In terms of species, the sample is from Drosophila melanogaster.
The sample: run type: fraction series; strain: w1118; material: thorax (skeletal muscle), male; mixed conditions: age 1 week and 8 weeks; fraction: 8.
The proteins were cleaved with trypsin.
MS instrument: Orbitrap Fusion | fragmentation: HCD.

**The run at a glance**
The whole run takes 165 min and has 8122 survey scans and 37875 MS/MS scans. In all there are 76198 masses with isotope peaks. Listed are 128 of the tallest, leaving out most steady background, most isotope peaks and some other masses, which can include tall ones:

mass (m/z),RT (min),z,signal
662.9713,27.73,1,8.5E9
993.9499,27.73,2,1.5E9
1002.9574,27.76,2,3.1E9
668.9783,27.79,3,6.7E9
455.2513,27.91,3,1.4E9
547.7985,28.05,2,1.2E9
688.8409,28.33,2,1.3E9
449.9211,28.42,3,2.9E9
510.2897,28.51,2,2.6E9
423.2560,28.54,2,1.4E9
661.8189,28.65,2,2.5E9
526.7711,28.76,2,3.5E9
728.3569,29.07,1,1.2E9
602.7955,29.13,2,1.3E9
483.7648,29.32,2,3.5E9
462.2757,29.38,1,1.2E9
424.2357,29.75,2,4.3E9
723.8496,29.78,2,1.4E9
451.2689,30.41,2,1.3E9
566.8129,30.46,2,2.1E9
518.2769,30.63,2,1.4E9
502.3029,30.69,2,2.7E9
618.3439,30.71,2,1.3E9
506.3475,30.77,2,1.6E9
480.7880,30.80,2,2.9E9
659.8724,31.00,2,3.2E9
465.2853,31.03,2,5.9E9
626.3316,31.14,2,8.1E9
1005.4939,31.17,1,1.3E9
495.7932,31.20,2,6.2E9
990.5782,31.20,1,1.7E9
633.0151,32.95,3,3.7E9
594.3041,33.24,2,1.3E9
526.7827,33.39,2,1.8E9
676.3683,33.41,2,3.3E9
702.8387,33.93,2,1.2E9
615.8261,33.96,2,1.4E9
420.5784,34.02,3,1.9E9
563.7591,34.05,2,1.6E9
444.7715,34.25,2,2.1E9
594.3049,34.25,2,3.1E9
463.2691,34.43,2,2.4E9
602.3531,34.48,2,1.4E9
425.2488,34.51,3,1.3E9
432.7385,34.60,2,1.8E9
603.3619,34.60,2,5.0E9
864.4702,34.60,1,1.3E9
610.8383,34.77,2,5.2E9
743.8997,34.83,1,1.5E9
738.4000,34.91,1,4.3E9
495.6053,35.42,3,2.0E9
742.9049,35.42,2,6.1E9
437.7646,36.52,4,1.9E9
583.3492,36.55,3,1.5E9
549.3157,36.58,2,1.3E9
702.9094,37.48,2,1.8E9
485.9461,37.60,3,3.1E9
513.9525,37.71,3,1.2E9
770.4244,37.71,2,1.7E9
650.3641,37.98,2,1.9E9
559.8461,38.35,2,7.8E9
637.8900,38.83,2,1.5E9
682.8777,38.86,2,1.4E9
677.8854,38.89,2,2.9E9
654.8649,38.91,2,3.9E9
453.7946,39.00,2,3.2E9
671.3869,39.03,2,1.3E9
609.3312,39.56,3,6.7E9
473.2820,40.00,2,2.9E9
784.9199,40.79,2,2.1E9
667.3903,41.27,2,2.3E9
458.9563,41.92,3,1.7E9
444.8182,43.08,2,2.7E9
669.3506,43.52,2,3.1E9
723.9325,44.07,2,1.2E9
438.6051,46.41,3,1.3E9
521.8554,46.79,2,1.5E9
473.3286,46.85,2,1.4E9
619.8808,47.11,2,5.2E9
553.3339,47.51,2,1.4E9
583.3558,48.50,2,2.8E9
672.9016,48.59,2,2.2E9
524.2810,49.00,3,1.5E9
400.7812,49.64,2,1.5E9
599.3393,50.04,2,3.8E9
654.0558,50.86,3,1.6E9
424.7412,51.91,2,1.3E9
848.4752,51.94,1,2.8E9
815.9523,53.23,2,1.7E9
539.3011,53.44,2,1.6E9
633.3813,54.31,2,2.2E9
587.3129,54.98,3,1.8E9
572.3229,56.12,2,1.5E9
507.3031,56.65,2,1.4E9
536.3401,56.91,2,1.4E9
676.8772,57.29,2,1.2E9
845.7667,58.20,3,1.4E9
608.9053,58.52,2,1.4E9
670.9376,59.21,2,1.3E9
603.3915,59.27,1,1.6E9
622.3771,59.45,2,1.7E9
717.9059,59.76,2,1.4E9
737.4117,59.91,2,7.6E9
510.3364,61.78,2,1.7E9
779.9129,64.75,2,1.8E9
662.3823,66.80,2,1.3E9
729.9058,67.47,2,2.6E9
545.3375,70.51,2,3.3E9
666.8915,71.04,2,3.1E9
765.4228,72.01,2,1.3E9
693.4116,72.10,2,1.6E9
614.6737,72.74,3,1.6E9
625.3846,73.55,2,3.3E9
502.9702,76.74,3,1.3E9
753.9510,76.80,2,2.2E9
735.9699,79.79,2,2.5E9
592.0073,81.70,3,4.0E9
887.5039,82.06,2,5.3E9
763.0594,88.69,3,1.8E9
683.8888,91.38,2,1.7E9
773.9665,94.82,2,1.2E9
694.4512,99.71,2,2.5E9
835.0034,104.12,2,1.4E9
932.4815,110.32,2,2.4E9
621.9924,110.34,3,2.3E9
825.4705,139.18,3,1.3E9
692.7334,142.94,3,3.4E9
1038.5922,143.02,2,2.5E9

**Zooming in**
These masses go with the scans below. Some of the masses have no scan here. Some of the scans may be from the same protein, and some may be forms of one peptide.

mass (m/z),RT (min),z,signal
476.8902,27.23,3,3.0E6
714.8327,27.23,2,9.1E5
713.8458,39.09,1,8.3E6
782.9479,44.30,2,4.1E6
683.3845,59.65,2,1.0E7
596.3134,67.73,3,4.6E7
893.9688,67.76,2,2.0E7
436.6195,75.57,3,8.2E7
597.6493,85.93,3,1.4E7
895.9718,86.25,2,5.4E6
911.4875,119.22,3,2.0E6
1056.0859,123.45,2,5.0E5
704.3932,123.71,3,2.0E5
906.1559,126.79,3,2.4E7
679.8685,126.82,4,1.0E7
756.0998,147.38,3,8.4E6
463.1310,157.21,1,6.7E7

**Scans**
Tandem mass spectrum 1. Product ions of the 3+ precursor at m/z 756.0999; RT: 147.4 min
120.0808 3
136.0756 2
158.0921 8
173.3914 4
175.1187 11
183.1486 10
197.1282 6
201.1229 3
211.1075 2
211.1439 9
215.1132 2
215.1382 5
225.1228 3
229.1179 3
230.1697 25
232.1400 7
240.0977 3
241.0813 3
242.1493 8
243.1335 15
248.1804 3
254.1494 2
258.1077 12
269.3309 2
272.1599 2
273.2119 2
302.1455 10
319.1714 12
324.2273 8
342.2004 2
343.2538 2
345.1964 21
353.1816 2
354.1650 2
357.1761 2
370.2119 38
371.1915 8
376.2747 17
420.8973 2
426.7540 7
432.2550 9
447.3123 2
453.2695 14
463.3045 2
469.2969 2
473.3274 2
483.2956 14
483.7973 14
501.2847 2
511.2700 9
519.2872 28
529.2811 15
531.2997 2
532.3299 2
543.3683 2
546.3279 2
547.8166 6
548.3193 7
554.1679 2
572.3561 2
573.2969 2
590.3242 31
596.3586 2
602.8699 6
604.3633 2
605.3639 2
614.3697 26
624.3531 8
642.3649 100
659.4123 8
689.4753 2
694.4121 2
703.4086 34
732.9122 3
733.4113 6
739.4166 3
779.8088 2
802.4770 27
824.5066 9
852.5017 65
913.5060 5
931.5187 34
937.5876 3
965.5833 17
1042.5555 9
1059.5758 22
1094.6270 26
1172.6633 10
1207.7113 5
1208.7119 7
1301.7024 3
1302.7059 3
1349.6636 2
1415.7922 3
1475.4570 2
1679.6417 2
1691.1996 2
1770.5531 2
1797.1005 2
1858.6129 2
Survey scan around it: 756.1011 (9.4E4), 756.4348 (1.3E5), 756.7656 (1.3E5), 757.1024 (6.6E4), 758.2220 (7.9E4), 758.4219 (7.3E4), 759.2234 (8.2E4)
Best hit: [TMT6plex]-DPSLPLLELQEVIASISGR
Probability: 99%
From: Acetyl-CoA carboxylase, isoform A (Acc, A1Z784)
Ions assigned: 158.09 [y1-NH3], 175.12 [y1], 183.15 [int LP-CO], 201.12 [int SL], 211.11 [int EV-H2O], 211.14 [int LP], 215.11 [y2-NH3], 215.14 [int LE-CO], 225.12 [int LE-H2O], 229.12 [int EV], 230.17 [intact tag], 232.14 [y2], 240.10 [int QE-H2O], 242.15 [int LQ], 243.13 [int LE], 254.15 [int IAS-H2O], 258.11 [int QE], 272.16 [int IAS], 302.15 [y3-NH3], 319.17 [y3], 324.23 [int LPL], 342.20 [int EVI], 345.20 [b1], 353.18 [int ELQ-H2O], 357.18 [int QEV], 371.19 [int ELQ], 432.26 [y4], 453.27 [int PLLE], 501.28 [a3], 511.27 [b3-H2O], 519.29 [y5], 529.28 [b3], 573.30 [y6-NH3], 590.32 [y6], 614.37 [a4], 624.35 [b4-H2O], 642.36 [b4], 694.41 [int PLLELQ], 703.41 [y7], 739.42 [b5], 802.48 [y8], 824.51 [a6], 852.50 [b6], 913.51 [y9-H2O], 931.52 [y9], 937.59 [a7], 965.58 [b7], 1042.56 [y10-NH3], 1059.58 [y10], 1094.63 [b8], 1172.66 [y11], 1207.71 [b9], 1208.71 [b9+i], 1301.70 [y12], 1302.71 [y12+i]

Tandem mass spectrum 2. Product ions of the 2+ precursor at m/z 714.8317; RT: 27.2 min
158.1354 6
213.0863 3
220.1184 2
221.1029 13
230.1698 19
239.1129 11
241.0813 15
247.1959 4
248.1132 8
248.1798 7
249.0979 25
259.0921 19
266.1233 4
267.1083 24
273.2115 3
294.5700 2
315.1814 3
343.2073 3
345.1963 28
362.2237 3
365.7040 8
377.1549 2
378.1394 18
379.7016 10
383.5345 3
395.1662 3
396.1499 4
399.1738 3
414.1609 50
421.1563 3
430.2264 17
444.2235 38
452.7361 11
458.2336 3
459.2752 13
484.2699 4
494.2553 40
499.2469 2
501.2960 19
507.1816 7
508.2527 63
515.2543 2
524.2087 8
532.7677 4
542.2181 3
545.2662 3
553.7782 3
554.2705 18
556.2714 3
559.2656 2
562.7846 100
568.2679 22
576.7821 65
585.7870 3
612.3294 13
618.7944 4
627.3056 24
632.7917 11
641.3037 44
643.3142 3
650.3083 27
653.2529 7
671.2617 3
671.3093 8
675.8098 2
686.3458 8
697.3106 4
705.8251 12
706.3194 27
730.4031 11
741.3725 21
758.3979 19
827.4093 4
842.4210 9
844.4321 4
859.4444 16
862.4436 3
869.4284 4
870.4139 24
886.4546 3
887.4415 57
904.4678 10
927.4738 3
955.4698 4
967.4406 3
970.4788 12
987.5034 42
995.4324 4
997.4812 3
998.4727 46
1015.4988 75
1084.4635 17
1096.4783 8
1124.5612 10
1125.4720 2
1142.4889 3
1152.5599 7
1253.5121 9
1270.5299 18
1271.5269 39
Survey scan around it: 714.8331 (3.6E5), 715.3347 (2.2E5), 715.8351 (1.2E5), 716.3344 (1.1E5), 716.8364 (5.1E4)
Best hit: [TMT6plex]-DRQEEQHEE
Probability: 99%
From: Activity-regulated cytoskeleton associated protein 1 (Arc1, Q7K1U0)
Ions assigned: 230.17 [intact tag], 239.11 [int HE-CO], 249.10 [int HE-H2O], 259.09 [y2-H2O], 266.12 [int QH], 267.11 [int HE], 345.20 [b1], 377.15 [int EQH-H2O], 379.70 [b4^2], 395.17 [int EQH], 396.15 [y3-H2O], 414.16 [y3], 444.22 [b5^2], 484.27 [b2-NH3], 499.25 [b6-H2O^2], 501.30 [b2], 508.25 [b6^2], 524.21 [y4-H2O], 542.22 [y4], 568.27 [b7-NH3^2], 576.78 [b7^2], 612.33 [b3-NH3], 632.79 [b8-NH3^2], 641.30 [b8^2], 653.25 [y5-H2O], 671.26 [y5], 705.83 [parent-H2O^2], 706.32 [parent-NH3^2], 730.40 [a4], 741.37 [b4-NH3], 758.40 [b4], 859.44 [a5], 869.43 [b5-H2O], 870.41 [b5-NH3], 887.44 [b5], 987.50 [a6], 997.48 [b6-H2O], 998.47 [b6-NH3], 1015.50 [b6], 1084.46 [y8], 1124.56 [a7], 1152.56 [b7]

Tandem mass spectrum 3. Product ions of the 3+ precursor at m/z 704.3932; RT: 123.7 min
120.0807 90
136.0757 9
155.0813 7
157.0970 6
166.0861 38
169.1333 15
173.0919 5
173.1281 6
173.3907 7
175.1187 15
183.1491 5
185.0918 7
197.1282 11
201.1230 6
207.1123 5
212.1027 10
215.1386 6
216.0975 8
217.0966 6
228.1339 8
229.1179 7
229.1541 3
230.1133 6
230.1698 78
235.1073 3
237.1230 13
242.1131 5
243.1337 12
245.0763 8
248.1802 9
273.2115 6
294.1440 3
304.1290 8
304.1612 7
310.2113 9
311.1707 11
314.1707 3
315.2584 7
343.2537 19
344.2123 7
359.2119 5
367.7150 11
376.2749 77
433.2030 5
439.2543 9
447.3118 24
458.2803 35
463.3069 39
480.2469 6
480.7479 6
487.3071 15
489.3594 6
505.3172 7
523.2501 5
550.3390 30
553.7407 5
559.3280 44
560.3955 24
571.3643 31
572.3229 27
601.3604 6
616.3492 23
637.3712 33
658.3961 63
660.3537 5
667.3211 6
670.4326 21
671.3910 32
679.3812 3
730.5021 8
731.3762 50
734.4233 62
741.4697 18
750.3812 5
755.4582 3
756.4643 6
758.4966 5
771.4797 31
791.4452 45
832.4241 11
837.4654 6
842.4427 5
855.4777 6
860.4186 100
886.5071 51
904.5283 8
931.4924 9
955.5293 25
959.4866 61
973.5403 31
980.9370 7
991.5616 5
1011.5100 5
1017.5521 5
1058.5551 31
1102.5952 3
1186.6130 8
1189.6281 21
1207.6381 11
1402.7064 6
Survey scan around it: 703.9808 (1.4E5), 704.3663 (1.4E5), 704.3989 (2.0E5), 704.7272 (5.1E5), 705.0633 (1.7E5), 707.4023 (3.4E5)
Best hit: [TMT6plex]-ITDVLDSFSLGPSSSK[TMT6plex]
Probability: 98%
From: Guanine nucleotide-binding protein-like 3 homolog (Ns1, Q8MT06)
Ions assigned: 120.08 [imm F], 155.08 [int GP], 157.10 [int PS-CO], 173.13 [int SL-CO], 185.09 [int PS], 201.12 [int SL], 207.11 [int SF-CO], 217.10 [int SF-H2O], 229.12 [int LD], 230.17 [intact tag], 235.11 [int SF], 242.11 [int GPS], 315.26 [a1], 343.25 [b1], 367.72 [y5^2], 376.27 [y1], 463.31 [y2], 550.34 [y3], 559.33 [b3], 637.37 [y4], 658.40 [b4], 734.42 [y5], 771.48 [b5], 791.45 [y6], 886.51 [b6], 904.53 [y7], 955.53 [b7-H2O], 973.54 [b7], 991.56 [y8], 1102.60 [b8-H2O], 1189.63 [b9-H2O], 1207.64 [b9]

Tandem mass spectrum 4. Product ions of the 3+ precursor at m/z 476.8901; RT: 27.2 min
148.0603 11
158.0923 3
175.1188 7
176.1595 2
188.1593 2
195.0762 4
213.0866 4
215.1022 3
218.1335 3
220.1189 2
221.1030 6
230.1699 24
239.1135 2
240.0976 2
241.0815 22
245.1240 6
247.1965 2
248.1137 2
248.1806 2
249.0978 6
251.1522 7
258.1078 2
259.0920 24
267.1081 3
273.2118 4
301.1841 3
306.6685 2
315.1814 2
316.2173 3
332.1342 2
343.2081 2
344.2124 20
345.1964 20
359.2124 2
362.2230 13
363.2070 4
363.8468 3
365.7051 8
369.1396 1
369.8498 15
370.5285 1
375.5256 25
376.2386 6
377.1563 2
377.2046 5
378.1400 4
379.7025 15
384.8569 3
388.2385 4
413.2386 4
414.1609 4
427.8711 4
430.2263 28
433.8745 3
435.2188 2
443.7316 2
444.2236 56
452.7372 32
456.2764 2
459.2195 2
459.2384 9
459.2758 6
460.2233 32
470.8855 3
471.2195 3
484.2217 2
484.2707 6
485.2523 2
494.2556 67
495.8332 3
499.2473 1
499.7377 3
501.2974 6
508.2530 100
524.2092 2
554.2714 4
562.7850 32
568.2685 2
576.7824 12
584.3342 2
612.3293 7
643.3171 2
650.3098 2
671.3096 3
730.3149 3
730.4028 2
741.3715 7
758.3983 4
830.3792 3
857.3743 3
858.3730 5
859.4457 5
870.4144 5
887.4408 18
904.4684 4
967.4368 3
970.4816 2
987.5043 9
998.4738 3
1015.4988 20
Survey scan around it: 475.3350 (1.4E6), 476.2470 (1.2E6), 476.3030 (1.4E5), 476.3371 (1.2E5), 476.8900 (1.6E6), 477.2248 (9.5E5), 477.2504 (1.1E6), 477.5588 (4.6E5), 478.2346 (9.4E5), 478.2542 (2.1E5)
Same neutral mass as scan 2, at another charge and at about the same time. Shared peaks include that scan's b4, b4^2, b5, b5^2, b6, b6^2, b7^2 and y3.
Best hit: [TMT6plex]-DRQEEQHEE
Probability: 99%
From: Activity-regulated cytoskeleton associated protein 1 (Arc1, Q7K1U0)
Ions assigned: 148.06 [y1], 230.17 [intact tag], 251.15 [b2^2], 259.09 [y2-H2O], 306.67 [b3-NH3^2], 315.18 [b3^2], 345.20 [b1], 379.70 [b4^2], 414.16 [y3], 435.22 [b5-H2O^2], 444.22 [b5^2], 470.89 [parent-H2O^3], 471.22 [parent-H2O^3+i], 484.27 [b2-NH3], 499.25 [b6-H2O^2], 499.74 [b6-NH3^2], 501.30 [b2], 508.25 [b6^2], 524.21 [y4-H2O], 568.27 [b7-NH3^2], 576.78 [b7^2], 612.33 [b3-NH3], 730.40 [a4], 741.37 [b4-NH3], 758.40 [b4], 859.45 [a5], 870.41 [b5-NH3], 887.44 [b5], 987.50 [a6], 998.47 [b6-NH3], 1015.50 [b6]

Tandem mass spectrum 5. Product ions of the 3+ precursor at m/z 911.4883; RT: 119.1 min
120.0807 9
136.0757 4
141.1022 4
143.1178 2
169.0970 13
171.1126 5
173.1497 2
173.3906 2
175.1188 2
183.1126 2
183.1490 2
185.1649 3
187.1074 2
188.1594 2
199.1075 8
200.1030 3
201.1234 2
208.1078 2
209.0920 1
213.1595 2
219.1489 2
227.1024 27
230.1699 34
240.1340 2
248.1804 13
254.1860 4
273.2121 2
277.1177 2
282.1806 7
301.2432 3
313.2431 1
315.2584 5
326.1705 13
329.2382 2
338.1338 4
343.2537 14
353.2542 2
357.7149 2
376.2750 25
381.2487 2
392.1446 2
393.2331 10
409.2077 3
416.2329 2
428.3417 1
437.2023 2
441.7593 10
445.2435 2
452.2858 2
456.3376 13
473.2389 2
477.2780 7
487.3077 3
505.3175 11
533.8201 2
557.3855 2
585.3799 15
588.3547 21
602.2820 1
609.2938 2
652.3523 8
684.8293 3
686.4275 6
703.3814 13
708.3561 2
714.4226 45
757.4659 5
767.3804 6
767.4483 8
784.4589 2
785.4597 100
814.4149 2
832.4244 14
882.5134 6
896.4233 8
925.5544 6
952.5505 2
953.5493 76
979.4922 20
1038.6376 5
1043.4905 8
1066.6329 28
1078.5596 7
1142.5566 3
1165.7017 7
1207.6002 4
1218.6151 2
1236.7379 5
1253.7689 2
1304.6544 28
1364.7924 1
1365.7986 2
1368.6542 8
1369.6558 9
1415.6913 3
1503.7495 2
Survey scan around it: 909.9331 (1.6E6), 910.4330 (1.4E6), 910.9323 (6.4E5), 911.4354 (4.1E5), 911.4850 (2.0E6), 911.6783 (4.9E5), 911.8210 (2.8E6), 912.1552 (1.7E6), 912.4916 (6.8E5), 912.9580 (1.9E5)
Best hit: [TMT6plex]-IIEEAPAIVAQPEVFEDM[Oxidation]EK[TMT6plex]
Probability: 99%
From: Acetyl-CoA carboxylase, isoform A (Acc, A1Z784)
Ions assigned: 120.08 [imm F], 141.10 [int AP-CO], 143.12 [int VA-CO], 169.10 [int AP], 171.11 [int VA], 185.16 [int IV-CO], 199.11 [int PE-CO], 200.10 [int AQ], 209.09 [int PE-H2O], 213.16 [int IV], 227.10 [int PE], 230.17 [intact tag], 240.13 [int APA], 277.12 [int FE], 282.18 [int PAI], 315.26 [a1], 326.17 [int PEV], 343.25 [b1], 376.28 [y1], 381.25 [int PAIV], 392.14 [int FED], 428.34 [a2], 452.29 [int PAIVA], 456.34 [b2], 473.24 [int PEVF], 487.31 [y2-H2O], 505.32 [y2], 557.39 [a3], 585.38 [b3], 588.35 [y3-CH4SO], 602.28 [int PEVFE], 652.35 [y3], 684.83 [y9^2], 686.43 [a4], 703.38 [y4-CH4SO], 714.42 [b4], 757.47 [a5], 767.38 [y4], 767.45 [b5-H2O], 785.46 [b5], 832.42 [y5-CH4SO], 882.51 [b6], 896.42 [y5], 925.55 [a7], 953.55 [b7], 979.49 [y6-CH4SO], 1038.64 [a8], 1043.49 [y6], 1066.63 [b8], 1078.56 [y7-CH4SO], 1142.56 [y7], 1165.70 [b9], 1207.60 [y8-CH4SO], 1236.74 [b10], 1304.65 [y9-CH4SO], 1364.79 [b11], 1365.80 [b11+i], 1368.65 [y9], 1369.66 [y9+i], 1503.75 [y11-CH4SO]

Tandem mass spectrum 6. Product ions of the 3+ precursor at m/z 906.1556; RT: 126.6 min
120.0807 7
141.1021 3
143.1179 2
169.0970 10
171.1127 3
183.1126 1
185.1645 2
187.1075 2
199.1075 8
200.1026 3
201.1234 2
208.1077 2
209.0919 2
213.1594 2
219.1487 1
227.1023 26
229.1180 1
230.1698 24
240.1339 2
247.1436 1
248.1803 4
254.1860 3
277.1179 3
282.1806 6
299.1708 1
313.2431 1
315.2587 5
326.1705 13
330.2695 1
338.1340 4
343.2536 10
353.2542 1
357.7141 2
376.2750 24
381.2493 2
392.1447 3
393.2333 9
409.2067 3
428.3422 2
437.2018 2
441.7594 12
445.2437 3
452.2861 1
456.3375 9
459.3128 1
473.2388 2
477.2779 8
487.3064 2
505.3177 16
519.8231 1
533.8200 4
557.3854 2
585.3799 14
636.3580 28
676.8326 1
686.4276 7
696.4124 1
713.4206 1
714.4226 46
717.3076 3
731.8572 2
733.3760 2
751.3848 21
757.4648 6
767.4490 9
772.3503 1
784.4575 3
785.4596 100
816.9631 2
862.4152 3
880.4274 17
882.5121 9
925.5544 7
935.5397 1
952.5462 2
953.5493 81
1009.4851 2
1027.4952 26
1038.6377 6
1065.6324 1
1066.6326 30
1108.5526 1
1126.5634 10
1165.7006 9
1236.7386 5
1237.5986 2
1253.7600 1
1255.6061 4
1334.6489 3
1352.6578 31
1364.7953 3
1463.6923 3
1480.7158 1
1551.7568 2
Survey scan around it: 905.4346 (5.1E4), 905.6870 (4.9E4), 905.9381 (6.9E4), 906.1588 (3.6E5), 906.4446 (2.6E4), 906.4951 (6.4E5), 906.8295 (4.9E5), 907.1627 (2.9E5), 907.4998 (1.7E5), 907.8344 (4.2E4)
Relative to scan 5, the neutral mass is about 16.00 Da lighter. Shared peaks include that scan's b6, b7, b8, b9, b10, b11, y1 and y2. Moved by the same mass: that scan's y3 to 636.36, y4 to 751.38, y5 to 880.43, y6 to 1027.50, y7 to 1126.56.
Best hit: [TMT6plex]-IIEEAPAIVAQPEVFEDMEK[TMT6plex]
Probability: 99%
From: Acetyl-CoA carboxylase, isoform A (Acc, A1Z784)
Ions assigned: 120.08 [imm F], 141.10 [int AP-CO], 143.12 [int VA-CO], 169.10 [int AP], 171.11 [int VA], 185.16 [int IV-CO], 199.11 [int PE-CO], 200.10 [int AQ], 201.12 [int EV-CO], 209.09 [int PE-H2O], 213.16 [int IV], 219.15 [int VF-CO], 227.10 [int PE], 229.12 [int EV], 230.17 [intact tag], 240.13 [int APA], 247.14 [int VF], 277.12 [int FE], 282.18 [int PAI], 299.17 [int VAQ], 315.26 [a1], 326.17 [int PEV], 343.25 [b1], 376.28 [y1], 381.25 [int PAIV], 392.14 [int FED], 428.34 [a2], 452.29 [int PAIVA], 456.34 [b2], 473.24 [int PEVF], 487.31 [y2-H2O], 505.32 [y2], 557.39 [a3], 585.38 [b3], 636.36 [y3], 676.83 [y9^2], 686.43 [a4], 696.41 [b4-H2O], 714.42 [b4], 717.31 [int PEVFED], 731.86 [y10-H2O^2], 733.38 [y4-H2O], 751.38 [y4], 757.46 [a5], 767.45 [b5-H2O], 785.46 [b5], 862.42 [y5-H2O], 880.43 [y5], 882.51 [b6], 925.55 [a7], 935.54 [b7-H2O], 953.55 [b7], 1009.49 [y6-H2O], 1027.50 [y6], 1038.64 [a8], 1066.63 [b8], 1108.55 [y7-H2O], 1126.56 [y7], 1165.70 [b9], 1236.74 [b10], 1237.60 [y8-H2O], 1255.61 [y8], 1334.65 [y9-H2O], 1352.66 [y9], 1364.80 [b11], 1463.69 [y10-NH3], 1480.72 [y10], 1551.76 [y11]

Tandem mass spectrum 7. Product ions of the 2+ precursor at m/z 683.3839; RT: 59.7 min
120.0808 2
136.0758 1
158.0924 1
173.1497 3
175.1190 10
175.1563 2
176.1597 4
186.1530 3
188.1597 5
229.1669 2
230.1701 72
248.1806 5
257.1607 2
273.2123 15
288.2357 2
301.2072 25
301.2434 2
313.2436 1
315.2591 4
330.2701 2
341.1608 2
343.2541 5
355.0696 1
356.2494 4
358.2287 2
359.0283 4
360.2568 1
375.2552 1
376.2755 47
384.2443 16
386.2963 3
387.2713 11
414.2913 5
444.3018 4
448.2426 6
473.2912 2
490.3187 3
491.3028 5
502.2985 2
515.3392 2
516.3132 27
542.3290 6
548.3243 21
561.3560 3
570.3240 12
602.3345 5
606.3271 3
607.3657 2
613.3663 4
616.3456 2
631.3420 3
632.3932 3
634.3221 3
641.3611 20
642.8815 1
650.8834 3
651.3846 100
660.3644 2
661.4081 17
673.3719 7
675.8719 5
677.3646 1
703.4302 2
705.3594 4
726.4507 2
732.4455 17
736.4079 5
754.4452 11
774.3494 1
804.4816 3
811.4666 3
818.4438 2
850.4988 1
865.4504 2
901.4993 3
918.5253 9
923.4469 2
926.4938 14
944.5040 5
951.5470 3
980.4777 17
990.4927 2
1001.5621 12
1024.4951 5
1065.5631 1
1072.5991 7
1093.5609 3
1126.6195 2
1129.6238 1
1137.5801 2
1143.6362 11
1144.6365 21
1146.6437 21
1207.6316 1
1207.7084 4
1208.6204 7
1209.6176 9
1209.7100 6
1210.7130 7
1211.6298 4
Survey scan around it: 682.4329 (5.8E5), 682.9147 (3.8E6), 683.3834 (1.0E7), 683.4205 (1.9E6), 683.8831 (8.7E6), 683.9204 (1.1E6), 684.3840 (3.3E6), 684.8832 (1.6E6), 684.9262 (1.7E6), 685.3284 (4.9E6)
Best hit: [TMT6plex]-AM[Oxidation]WALGDK[TMT6plex]
Probability: 99%
From: Acetyl-CoA carboxylase, isoform A (Acc, A1Z784)
Ions assigned: 230.17 [intact tag], 273.21 [a1], 301.21 [b1], 376.28 [y1], 384.24 [b2-CH4SO], 448.24 [b2], 473.29 [y2-H2O], 491.30 [y2], 548.32 [y3], 570.32 [b3-CH4SO], 606.33 [a3], 634.32 [b3], 641.36 [b4-CH4SO], 651.38 [parent-CH4SO^2], 661.41 [y4], 677.36 [a4], 705.36 [b4], 732.45 [y5], 754.45 [b5-CH4SO], 811.47 [b6-CH4SO], 818.44 [b5], 901.50 [y6-NH3], 918.53 [y6], 926.49 [b7-CH4SO], 990.49 [b7], 1001.56 [y7-CH4SO], 1065.56 [y7]

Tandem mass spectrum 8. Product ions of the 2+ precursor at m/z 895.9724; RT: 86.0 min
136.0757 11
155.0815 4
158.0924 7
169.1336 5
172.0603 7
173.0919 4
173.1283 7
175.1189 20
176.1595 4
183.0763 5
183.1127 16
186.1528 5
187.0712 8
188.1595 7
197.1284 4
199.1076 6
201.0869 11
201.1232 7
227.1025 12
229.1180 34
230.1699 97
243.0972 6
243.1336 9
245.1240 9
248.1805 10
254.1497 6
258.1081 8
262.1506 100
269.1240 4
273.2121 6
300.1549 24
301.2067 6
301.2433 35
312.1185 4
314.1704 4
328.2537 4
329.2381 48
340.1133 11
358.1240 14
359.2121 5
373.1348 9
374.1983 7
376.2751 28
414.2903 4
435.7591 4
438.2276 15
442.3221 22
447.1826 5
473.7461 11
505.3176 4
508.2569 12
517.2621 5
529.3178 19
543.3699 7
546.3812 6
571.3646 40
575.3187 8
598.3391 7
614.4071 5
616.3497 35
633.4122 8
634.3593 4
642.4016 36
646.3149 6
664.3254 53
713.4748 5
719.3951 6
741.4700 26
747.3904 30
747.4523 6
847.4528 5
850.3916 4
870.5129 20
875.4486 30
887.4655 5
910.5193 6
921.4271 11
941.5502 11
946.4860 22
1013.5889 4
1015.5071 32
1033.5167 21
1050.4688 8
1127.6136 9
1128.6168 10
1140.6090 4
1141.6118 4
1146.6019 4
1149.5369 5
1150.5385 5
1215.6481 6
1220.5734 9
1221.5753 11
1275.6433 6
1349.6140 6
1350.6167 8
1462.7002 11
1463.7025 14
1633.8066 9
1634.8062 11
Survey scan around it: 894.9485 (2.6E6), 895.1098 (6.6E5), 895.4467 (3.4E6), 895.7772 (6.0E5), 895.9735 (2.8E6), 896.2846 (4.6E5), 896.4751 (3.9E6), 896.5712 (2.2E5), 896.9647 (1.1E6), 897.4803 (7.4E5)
Best hit: [TMT6plex]-VLEAVEAADSISDSR
Probability: 99%
From: Acetyl-CoA carboxylase, isoform A (Acc, A1Z784)
Ions assigned: 158.09 [y1-NH3], 175.12 [y1], 230.17 [intact tag], 245.12 [y2-NH3], 258.11 [int AAD], 262.15 [y2], 300.15 [int EAV], 301.24 [a1], 314.17 [int LEA], 329.24 [b1], 442.32 [b2], 447.18 [y4-NH3], 543.37 [a3], 571.36 [b3], 614.41 [a4], 642.40 [b4], 646.31 [y6-H2O], 664.33 [y6], 713.47 [a5], 741.47 [b5], 850.39 [y8], 870.51 [b6], 921.43 [y9], 941.55 [b7], 1050.47 [y10], 1127.61 [b9], 1128.62 [b9+i], 1149.54 [y11], 1150.54 [y11+i], 1220.57 [y12], 1221.58 [y12+i], 1349.61 [y13], 1350.62 [y13+i], 1462.70 [y14], 1463.70 [y14+i]

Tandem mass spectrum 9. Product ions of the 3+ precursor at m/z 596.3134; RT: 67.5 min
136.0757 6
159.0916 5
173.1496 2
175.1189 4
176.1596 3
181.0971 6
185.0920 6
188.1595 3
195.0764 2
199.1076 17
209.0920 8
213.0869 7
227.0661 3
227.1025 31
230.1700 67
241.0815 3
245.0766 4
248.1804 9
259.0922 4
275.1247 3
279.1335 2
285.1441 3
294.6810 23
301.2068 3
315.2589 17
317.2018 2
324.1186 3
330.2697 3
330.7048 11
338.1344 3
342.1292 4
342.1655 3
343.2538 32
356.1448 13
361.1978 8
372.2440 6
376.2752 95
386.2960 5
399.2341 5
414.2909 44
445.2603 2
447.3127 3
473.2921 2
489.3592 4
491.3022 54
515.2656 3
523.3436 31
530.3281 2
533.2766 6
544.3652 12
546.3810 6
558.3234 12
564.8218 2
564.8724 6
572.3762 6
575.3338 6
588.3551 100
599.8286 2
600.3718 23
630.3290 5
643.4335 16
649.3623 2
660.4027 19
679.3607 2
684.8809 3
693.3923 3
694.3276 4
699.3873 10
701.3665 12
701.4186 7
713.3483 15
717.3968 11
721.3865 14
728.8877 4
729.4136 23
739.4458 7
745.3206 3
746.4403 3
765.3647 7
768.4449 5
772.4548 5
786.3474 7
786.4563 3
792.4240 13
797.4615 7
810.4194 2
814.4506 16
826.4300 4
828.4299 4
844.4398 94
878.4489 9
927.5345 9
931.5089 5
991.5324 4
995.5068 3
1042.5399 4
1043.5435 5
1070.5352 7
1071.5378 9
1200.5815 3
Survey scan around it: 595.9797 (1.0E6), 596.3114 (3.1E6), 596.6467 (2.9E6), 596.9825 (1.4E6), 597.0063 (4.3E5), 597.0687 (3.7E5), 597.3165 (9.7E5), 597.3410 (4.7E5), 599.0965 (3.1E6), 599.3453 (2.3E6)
Best hit: [TMT6plex]-IAWEDPEEPDK[TMT6plex]
Probability: 99%
From: Acetyl-CoA carboxylase, isoform A (Acc, A1Z784)
Ions assigned: 159.09 [imm W], 185.09 [int DP-CO], 199.11 [int PE-CO], 209.09 [int PE-H2O], 213.09 [int DP], 227.07 [int ED-H2O], 227.10 [int PE], 230.17 [intact tag], 241.08 [int EE-H2O], 245.08 [int ED], 259.09 [int EE], 294.68 [y3^2], 315.26 [a1], 324.12 [int EDP-H2O], 338.13 [int PEE-H2O], 342.13 [int EDP], 343.25 [b1], 356.14 [int PEE], 376.28 [y1], 386.30 [a2], 414.29 [b2], 473.29 [y2-H2O], 491.30 [y2], 572.38 [a3], 588.36 [y3], 600.37 [b3], 699.39 [y4-H2O], 701.42 [a4], 717.40 [y4], 729.41 [b4], 826.43 [b5-H2O], 828.43 [y5-H2O], 844.44 [b5], 1042.54 [a7], 1043.54 [a7+i], 1070.54 [b7]

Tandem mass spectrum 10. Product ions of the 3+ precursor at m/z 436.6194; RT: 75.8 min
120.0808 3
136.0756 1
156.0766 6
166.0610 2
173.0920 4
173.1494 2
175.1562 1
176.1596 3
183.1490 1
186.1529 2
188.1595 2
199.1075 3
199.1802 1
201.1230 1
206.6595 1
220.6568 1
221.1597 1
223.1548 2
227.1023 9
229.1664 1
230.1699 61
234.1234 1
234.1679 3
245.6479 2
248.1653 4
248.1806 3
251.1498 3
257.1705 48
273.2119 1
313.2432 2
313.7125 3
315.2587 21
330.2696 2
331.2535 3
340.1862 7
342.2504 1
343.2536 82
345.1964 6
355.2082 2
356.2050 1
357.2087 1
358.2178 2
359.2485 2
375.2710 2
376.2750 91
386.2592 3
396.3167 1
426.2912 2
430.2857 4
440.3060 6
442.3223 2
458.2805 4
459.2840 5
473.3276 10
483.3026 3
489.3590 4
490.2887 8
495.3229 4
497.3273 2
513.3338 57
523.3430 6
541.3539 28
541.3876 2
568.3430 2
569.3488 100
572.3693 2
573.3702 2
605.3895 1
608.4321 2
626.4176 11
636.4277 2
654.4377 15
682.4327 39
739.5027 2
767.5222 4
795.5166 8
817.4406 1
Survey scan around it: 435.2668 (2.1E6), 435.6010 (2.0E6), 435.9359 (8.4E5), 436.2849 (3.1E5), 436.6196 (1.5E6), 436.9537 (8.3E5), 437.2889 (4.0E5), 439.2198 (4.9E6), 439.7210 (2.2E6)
Best hit: [TMT6plex]-LPELLHK[TMT6plex]
Probability: 99%
From: Acetyl-CoA carboxylase, isoform A (Acc, A1Z784)
Ions assigned: 199.11 [int PE-CO], 223.15 [int LH-CO], 227.10 [int PE], 230.17 [intact tag], 251.15 [int LH], 257.17 [y2^2], 313.71 [y3^2], 315.26 [a1], 340.19 [int PEL], 343.25 [b1], 359.25 [y1-NH3], 376.28 [y1], 440.31 [b2], 483.30 [y6^2], 495.32 [y2-H2O], 513.33 [y2], 541.35 [a3], 569.35 [b3], 626.42 [y3], 654.44 [a4], 682.43 [b4], 739.50 [y4], 767.52 [a5], 795.52 [b5]

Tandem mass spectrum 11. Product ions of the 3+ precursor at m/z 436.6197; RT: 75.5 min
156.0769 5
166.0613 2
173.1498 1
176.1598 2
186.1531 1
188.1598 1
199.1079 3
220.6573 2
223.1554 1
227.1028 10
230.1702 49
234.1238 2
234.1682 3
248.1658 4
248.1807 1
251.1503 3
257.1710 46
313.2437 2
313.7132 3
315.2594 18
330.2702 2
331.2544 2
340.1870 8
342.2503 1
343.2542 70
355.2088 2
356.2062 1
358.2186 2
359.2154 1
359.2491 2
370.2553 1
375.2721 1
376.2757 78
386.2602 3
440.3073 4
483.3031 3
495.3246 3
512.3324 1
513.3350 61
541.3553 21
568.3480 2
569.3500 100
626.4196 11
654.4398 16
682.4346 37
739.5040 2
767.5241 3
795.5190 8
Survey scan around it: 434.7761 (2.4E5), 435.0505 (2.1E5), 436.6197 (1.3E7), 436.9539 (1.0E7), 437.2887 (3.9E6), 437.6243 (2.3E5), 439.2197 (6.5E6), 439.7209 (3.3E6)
The same precursor as scan 10 and at about the same time. The peaks in common include that scan's b5, y1, y2, y2^2, y3, y3^2, y4 and y6^2.
Best hit: [TMT6plex]-LPELLHK[TMT6plex]
Probability: 99%
From: Acetyl-CoA carboxylase, isoform A (Acc, A1Z784)
Ions assigned: 199.11 [int PE-CO], 223.16 [int LH-CO], 227.10 [int PE], 230.17 [intact tag], 251.15 [int LH], 257.17 [y2^2], 313.71 [y3^2], 315.26 [a1], 340.19 [int PEL], 343.25 [b1], 359.25 [y1-NH3], 370.26 [y4^2], 376.28 [y1], 440.31 [b2], 483.30 [y6^2], 495.32 [y2-H2O], 513.34 [y2], 541.36 [a3], 569.35 [b3], 626.42 [y3], 654.44 [a4], 682.43 [b4], 739.50 [y4], 767.52 [a5], 795.52 [b5]

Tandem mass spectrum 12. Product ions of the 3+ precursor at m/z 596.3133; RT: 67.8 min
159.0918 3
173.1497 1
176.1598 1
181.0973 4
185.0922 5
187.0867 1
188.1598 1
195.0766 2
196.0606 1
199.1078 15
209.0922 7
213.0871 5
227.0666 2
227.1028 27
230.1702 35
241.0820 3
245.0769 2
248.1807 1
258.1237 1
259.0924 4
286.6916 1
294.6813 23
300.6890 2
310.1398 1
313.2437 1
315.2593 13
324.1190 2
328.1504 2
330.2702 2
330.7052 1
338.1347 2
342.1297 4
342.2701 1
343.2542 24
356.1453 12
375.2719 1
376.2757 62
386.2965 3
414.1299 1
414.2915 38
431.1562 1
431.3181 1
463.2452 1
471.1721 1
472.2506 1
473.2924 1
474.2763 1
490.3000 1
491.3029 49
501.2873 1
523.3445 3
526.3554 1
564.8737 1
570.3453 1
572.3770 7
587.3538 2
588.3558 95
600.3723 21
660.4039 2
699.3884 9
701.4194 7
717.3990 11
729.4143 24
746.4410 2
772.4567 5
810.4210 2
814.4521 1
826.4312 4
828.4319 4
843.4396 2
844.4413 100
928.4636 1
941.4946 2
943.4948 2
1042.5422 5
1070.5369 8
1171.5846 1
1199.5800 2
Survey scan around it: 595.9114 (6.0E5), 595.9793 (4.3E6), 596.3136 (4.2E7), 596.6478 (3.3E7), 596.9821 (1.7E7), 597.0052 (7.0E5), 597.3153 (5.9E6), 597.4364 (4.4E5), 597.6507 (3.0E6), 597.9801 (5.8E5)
Same precursor as scan 9 and at about the same time. Shared peaks include that scan's b4, b5, b7, y1, y2, y3, y3^2 and y4.
Best hit: [TMT6plex]-IAWEDPEEPDK[TMT6plex]
Probability: 99%
From: Acetyl-CoA carboxylase, isoform A (Acc, A1Z784)
Ions assigned: 159.09 [imm W], 185.09 [int DP-CO], 199.11 [int PE-CO], 209.09 [int PE-H2O], 213.09 [int DP], 227.07 [int ED-H2O], 227.10 [int PE], 230.17 [intact tag], 241.08 [int EE-H2O], 245.08 [int ED], 258.12 [int AW], 259.09 [int EE], 294.68 [y3^2], 315.26 [a1], 324.12 [int EDP-H2O], 338.13 [int PEE-H2O], 342.13 [int EDP], 343.25 [b1], 356.15 [int PEE], 376.28 [y1], 386.30 [a2], 414.29 [b2], 431.16 [int WED], 463.25 [y6-H2O^2], 471.17 [int EDPE], 472.25 [y6^2], 473.29 [y2-H2O], 474.28 [y2-NH3], 491.30 [y2], 570.35 [y3-H2O], 572.38 [a3], 588.36 [y3], 600.37 [b3], 699.39 [y4-H2O], 701.42 [a4], 717.40 [y4], 729.41 [b4], 826.43 [b5-H2O], 828.43 [y5-H2O], 844.44 [b5], 941.49 [b6], 943.49 [y6], 1042.54 [a7], 1070.54 [b7], 1171.58 [a8], 1199.58 [b8]

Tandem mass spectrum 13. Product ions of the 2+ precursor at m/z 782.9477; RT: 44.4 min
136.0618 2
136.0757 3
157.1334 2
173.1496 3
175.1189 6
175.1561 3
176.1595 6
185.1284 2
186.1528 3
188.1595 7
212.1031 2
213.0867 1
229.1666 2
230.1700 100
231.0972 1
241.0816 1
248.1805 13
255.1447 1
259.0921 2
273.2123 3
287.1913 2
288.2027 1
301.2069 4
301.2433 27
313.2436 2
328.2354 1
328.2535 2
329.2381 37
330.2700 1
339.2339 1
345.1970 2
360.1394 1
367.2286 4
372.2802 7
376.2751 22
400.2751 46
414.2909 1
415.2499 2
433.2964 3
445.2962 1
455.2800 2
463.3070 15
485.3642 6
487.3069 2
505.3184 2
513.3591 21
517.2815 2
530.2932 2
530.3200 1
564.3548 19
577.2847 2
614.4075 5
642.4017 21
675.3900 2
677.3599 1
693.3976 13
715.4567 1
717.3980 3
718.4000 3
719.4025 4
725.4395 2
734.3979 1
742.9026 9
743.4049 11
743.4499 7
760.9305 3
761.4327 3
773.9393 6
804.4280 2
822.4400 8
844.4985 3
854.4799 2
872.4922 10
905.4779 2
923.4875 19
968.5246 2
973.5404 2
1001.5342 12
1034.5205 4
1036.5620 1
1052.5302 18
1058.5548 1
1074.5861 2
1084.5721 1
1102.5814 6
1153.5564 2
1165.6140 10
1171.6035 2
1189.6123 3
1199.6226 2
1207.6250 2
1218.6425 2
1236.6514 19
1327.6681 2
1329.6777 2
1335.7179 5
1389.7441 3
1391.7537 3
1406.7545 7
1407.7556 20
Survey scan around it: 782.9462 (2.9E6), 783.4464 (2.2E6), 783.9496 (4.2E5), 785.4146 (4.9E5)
Best hit: [TMT6plex]-VAIETEETSK[TMT6plex]
Probability: 99%
From: Uncharacterized protein, isoform B (Abhd18, Q8IQI5)
Ions assigned: 157.13 [int AI-CO], 185.13 [int AI], 213.09 [int ET-H2O], 230.17 [intact tag], 231.10 [int ET], 241.08 [int EE-H2O], 259.09 [int EE], 301.24 [a1], 329.24 [b1], 360.14 [int ETE], 372.28 [a2], 376.28 [y1], 400.28 [b2], 445.30 [y2-H2O], 463.31 [y2], 485.36 [a3], 513.36 [b3], 564.35 [y3], 614.41 [a4], 642.40 [b4], 675.39 [y4-H2O], 693.40 [y4], 715.46 [a5], 725.44 [b5-H2O], 743.45 [b5], 773.94 [parent-H2O^2], 804.43 [y5-H2O], 822.44 [y5], 844.50 [a6], 854.48 [b6-H2O], 872.49 [b6], 905.48 [y6-H2O], 923.49 [y6], 973.54 [a7], 1001.53 [b7], 1034.52 [y7-H2O], 1052.53 [y7], 1074.59 [a8], 1084.57 [b8-H2O], 1102.58 [b8], 1165.61 [y8], 1171.60 [b9-H2O], 1189.61 [b9], 1218.64 [y9-H2O], 1236.65 [y9]

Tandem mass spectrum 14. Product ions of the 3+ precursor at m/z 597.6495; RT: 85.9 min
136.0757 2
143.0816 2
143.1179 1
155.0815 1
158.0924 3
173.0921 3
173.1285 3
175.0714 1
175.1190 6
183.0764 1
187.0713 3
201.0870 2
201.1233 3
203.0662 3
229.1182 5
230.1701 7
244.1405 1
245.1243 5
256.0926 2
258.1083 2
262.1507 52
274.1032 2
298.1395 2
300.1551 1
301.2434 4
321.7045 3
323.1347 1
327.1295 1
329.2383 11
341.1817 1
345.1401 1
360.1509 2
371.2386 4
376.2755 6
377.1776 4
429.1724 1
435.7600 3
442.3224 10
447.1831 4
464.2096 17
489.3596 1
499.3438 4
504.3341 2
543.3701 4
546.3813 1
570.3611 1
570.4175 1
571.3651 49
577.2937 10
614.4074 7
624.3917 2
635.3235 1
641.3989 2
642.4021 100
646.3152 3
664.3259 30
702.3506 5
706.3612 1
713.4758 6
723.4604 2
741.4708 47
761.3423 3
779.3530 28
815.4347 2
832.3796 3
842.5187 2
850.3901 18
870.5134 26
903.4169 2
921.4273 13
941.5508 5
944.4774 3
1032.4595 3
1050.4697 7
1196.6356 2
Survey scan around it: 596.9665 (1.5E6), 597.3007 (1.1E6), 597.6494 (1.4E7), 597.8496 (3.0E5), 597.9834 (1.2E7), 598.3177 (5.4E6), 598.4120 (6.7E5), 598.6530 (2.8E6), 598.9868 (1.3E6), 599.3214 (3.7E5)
The same neutral mass as scan 8, at another charge and at about the same time. Shared peaks include that scan's b6, b7, y1, y2, y6, y8, y9 and y10.
Best hit: [TMT6plex]-VLEAVEAADSISDSR
Probability: 99%
From: Acetyl-CoA carboxylase, isoform A (Acc, A1Z784)
Ions assigned: 143.08 [int AA], 158.09 [y1-NH3], 173.09 [int EA-CO], 173.13 [int SI-CO], 175.07 [int DS-CO], 175.12 [y1], 183.08 [int EA-H2O], 187.07 [int AD], 201.09 [int EA], 201.12 [int SI], 203.07 [int DS], 229.12 [int VE], 230.17 [intact tag], 244.14 [y2-H2O], 245.12 [y2-NH3], 256.09 [int ADS-H2O], 258.11 [int AAD], 262.15 [y2], 274.10 [int ADS], 300.16 [int EAV], 301.24 [a1], 329.24 [b1], 345.14 [int AADS], 360.15 [y3-NH3], 377.18 [y3], 442.32 [b2], 447.18 [y4-NH3], 464.21 [y4], 543.37 [a3], 571.37 [b3], 577.29 [y5], 614.41 [a4], 624.39 [b4-H2O], 642.40 [b4], 646.32 [y6-H2O], 664.33 [y6], 713.48 [a5], 723.46 [b5-H2O], 741.47 [b5], 761.34 [y7-H2O], 779.35 [y7], 832.38 [y8-H2O], 842.52 [a6], 850.39 [y8], 870.51 [b6], 903.42 [y9-H2O], 921.43 [y9], 941.55 [b7], 1032.46 [y10-H2O], 1050.47 [y10], 1196.64 [b10-H2O]

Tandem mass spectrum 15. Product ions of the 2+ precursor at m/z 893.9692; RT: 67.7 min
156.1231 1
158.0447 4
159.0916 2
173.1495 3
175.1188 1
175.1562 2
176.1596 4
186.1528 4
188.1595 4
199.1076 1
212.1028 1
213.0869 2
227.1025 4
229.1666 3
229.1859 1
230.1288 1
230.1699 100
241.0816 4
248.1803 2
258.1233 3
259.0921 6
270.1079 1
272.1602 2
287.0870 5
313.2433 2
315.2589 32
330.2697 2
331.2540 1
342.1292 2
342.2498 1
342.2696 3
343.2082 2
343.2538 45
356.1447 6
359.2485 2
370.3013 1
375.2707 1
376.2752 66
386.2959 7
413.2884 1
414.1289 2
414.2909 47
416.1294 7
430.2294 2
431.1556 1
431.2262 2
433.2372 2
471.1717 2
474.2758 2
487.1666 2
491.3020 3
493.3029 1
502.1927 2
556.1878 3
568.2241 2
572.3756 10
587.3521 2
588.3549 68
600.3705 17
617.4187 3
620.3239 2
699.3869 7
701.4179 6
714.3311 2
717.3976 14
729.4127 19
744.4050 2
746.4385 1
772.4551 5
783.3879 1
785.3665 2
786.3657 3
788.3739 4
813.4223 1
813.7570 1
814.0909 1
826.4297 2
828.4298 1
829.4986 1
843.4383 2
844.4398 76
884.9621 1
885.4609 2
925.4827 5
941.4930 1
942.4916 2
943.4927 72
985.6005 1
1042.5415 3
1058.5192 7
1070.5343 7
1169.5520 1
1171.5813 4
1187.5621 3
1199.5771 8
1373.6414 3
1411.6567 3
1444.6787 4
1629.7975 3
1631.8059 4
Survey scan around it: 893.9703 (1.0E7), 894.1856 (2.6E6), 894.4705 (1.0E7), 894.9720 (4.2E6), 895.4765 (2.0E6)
Same neutral mass as scan 9, in a different charge state and at about the same time. Shared peaks include scan 9's b3, b4, b5, b7, y1, y2, y3 and y4.
Best hit: [TMT6plex]-IAWEDPEEPDK[TMT6plex]
Probability: 99%
From: Acetyl-CoA carboxylase, isoform A (Acc, A1Z784)
Ions assigned: 159.09 [imm W], 199.11 [int PE-CO], 213.09 [int DP], 227.10 [int PE], 230.13 [int AW-CO], 230.17 [intact tag], 241.08 [int EE-H2O], 258.12 [int AW], 259.09 [int EE], 315.26 [a1], 342.13 [int EDP], 343.25 [b1], 356.14 [int PEE], 359.25 [y1-NH3], 376.28 [y1], 386.30 [a2], 414.29 [b2], 431.16 [int WED], 471.17 [int EDPE], 474.28 [y2-NH3], 491.30 [y2], 502.19 [int AWED], 568.22 [int PEEPD], 572.38 [a3], 588.35 [y3], 600.37 [b3], 699.39 [y4-H2O], 701.42 [a4], 714.33 [y10-NH3^2], 717.40 [y4], 729.41 [b4], 826.43 [b5-H2O], 828.43 [y5-H2O], 844.44 [b5], 884.96 [parent-H2O^2], 885.46 [parent-NH3^2], 925.48 [y6-H2O], 941.49 [b6], 943.49 [y6], 1042.54 [a7], 1058.52 [y7], 1070.53 [b7], 1169.55 [y8-H2O], 1171.58 [a8], 1187.56 [y8], 1199.58 [b8], 1373.64 [y9], 1411.66 [b10], 1444.68 [y10]

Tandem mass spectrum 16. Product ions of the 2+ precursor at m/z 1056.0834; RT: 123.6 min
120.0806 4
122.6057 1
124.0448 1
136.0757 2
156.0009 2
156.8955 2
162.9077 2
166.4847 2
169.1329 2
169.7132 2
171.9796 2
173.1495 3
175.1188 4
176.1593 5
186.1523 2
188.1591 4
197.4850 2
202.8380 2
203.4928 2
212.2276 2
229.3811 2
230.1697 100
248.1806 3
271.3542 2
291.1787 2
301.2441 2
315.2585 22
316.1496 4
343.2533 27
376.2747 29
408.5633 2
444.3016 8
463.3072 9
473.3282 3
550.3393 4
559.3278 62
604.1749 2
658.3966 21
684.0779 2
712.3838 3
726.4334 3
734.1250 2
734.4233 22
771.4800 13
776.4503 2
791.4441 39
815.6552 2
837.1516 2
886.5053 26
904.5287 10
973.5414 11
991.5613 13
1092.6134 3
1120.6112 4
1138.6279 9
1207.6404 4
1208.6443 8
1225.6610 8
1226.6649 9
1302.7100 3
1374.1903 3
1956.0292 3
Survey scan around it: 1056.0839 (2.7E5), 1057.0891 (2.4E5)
Same neutral mass as scan 3, at another charge and at about the same time. The peaks in common include that scan's b9, y1, y2, y3, y5, y6, y7 and y8.
Best hit: [TMT6plex]-ITDVLDSFSLGPSSSK[TMT6plex]
Probability: 99%
From: Guanine nucleotide-binding protein-like 3 homolog (Ns1, Q8MT06)
Ions assigned: 120.08 [imm F], 230.17 [intact tag], 315.26 [a1], 316.15 [int TDV], 343.25 [b1], 376.27 [y1], 444.30 [b2], 463.31 [y2], 550.34 [y3], 559.33 [b3], 658.40 [b4], 734.42 [y5], 771.48 [b5], 791.44 [y6], 886.51 [b6], 904.53 [y7], 973.54 [b7], 991.56 [y8], 1092.61 [a8], 1120.61 [b8], 1138.63 [y9], 1207.64 [b9], 1208.64 [y10-NH3], 1225.66 [y10], 1226.66 [y10+i], 1302.71 [b10-H2O]

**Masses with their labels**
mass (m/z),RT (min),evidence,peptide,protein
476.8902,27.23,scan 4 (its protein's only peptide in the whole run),[TMT6plex]-DRQEEQHEE,Arc1 (rests on one peptide)
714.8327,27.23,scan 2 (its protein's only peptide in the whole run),[TMT6plex]-DRQEEQHEE,Arc1 (rests on one peptide)
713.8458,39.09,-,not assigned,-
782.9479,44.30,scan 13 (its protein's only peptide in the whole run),[TMT6plex]-VAIETEETSK[TMT6plex],Abhd18 (rests on one peptide)
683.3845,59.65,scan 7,[TMT6plex]-AM[Oxidation]WALGDK[TMT6plex],Acc
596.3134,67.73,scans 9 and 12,[TMT6plex]-IAWEDPEEPDK[TMT6plex],Acc
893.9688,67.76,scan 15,[TMT6plex]-IAWEDPEEPDK[TMT6plex],Acc
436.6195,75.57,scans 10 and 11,[TMT6plex]-LPELLHK[TMT6plex],Acc
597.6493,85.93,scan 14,[TMT6plex]-VLEAVEAADSISDSR,Acc
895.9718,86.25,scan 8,[TMT6plex]-VLEAVEAADSISDSR,Acc
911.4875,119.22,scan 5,[TMT6plex]-IIEEAPAIVAQPEVFEDM[Oxidation]EK[TMT6plex],Acc
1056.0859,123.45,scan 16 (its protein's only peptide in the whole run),[TMT6plex]-ITDVLDSFSLGPSSSK[TMT6plex],Ns1 (rests on one peptide)
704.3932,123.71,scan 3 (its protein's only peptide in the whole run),[TMT6plex]-ITDVLDSFSLGPSSSK[TMT6plex],Ns1 (rests on one peptide)
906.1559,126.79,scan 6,[TMT6plex]-IIEEAPAIVAQPEVFEDMEK[TMT6plex],Acc
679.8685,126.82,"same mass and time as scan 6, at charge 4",[TMT6plex]-IIEEAPAIVAQPEVFEDMEK[TMT6plex],Acc
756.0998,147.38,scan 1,[TMT6plex]-DPSLPLLELQEVIASISGR,Acc
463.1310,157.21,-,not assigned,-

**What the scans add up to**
- Scans 1, 5, 6, 7, 8, 9, 10, 11, 12, 14 and 15: 6 peptides of Acetyl-CoA carboxylase, isoform A (Acc, A1Z784). These scans cover residues 360-366, 378-385, 524-543, 1027-1045, 1389-1403 and 1867-1877 of its 2482 residues.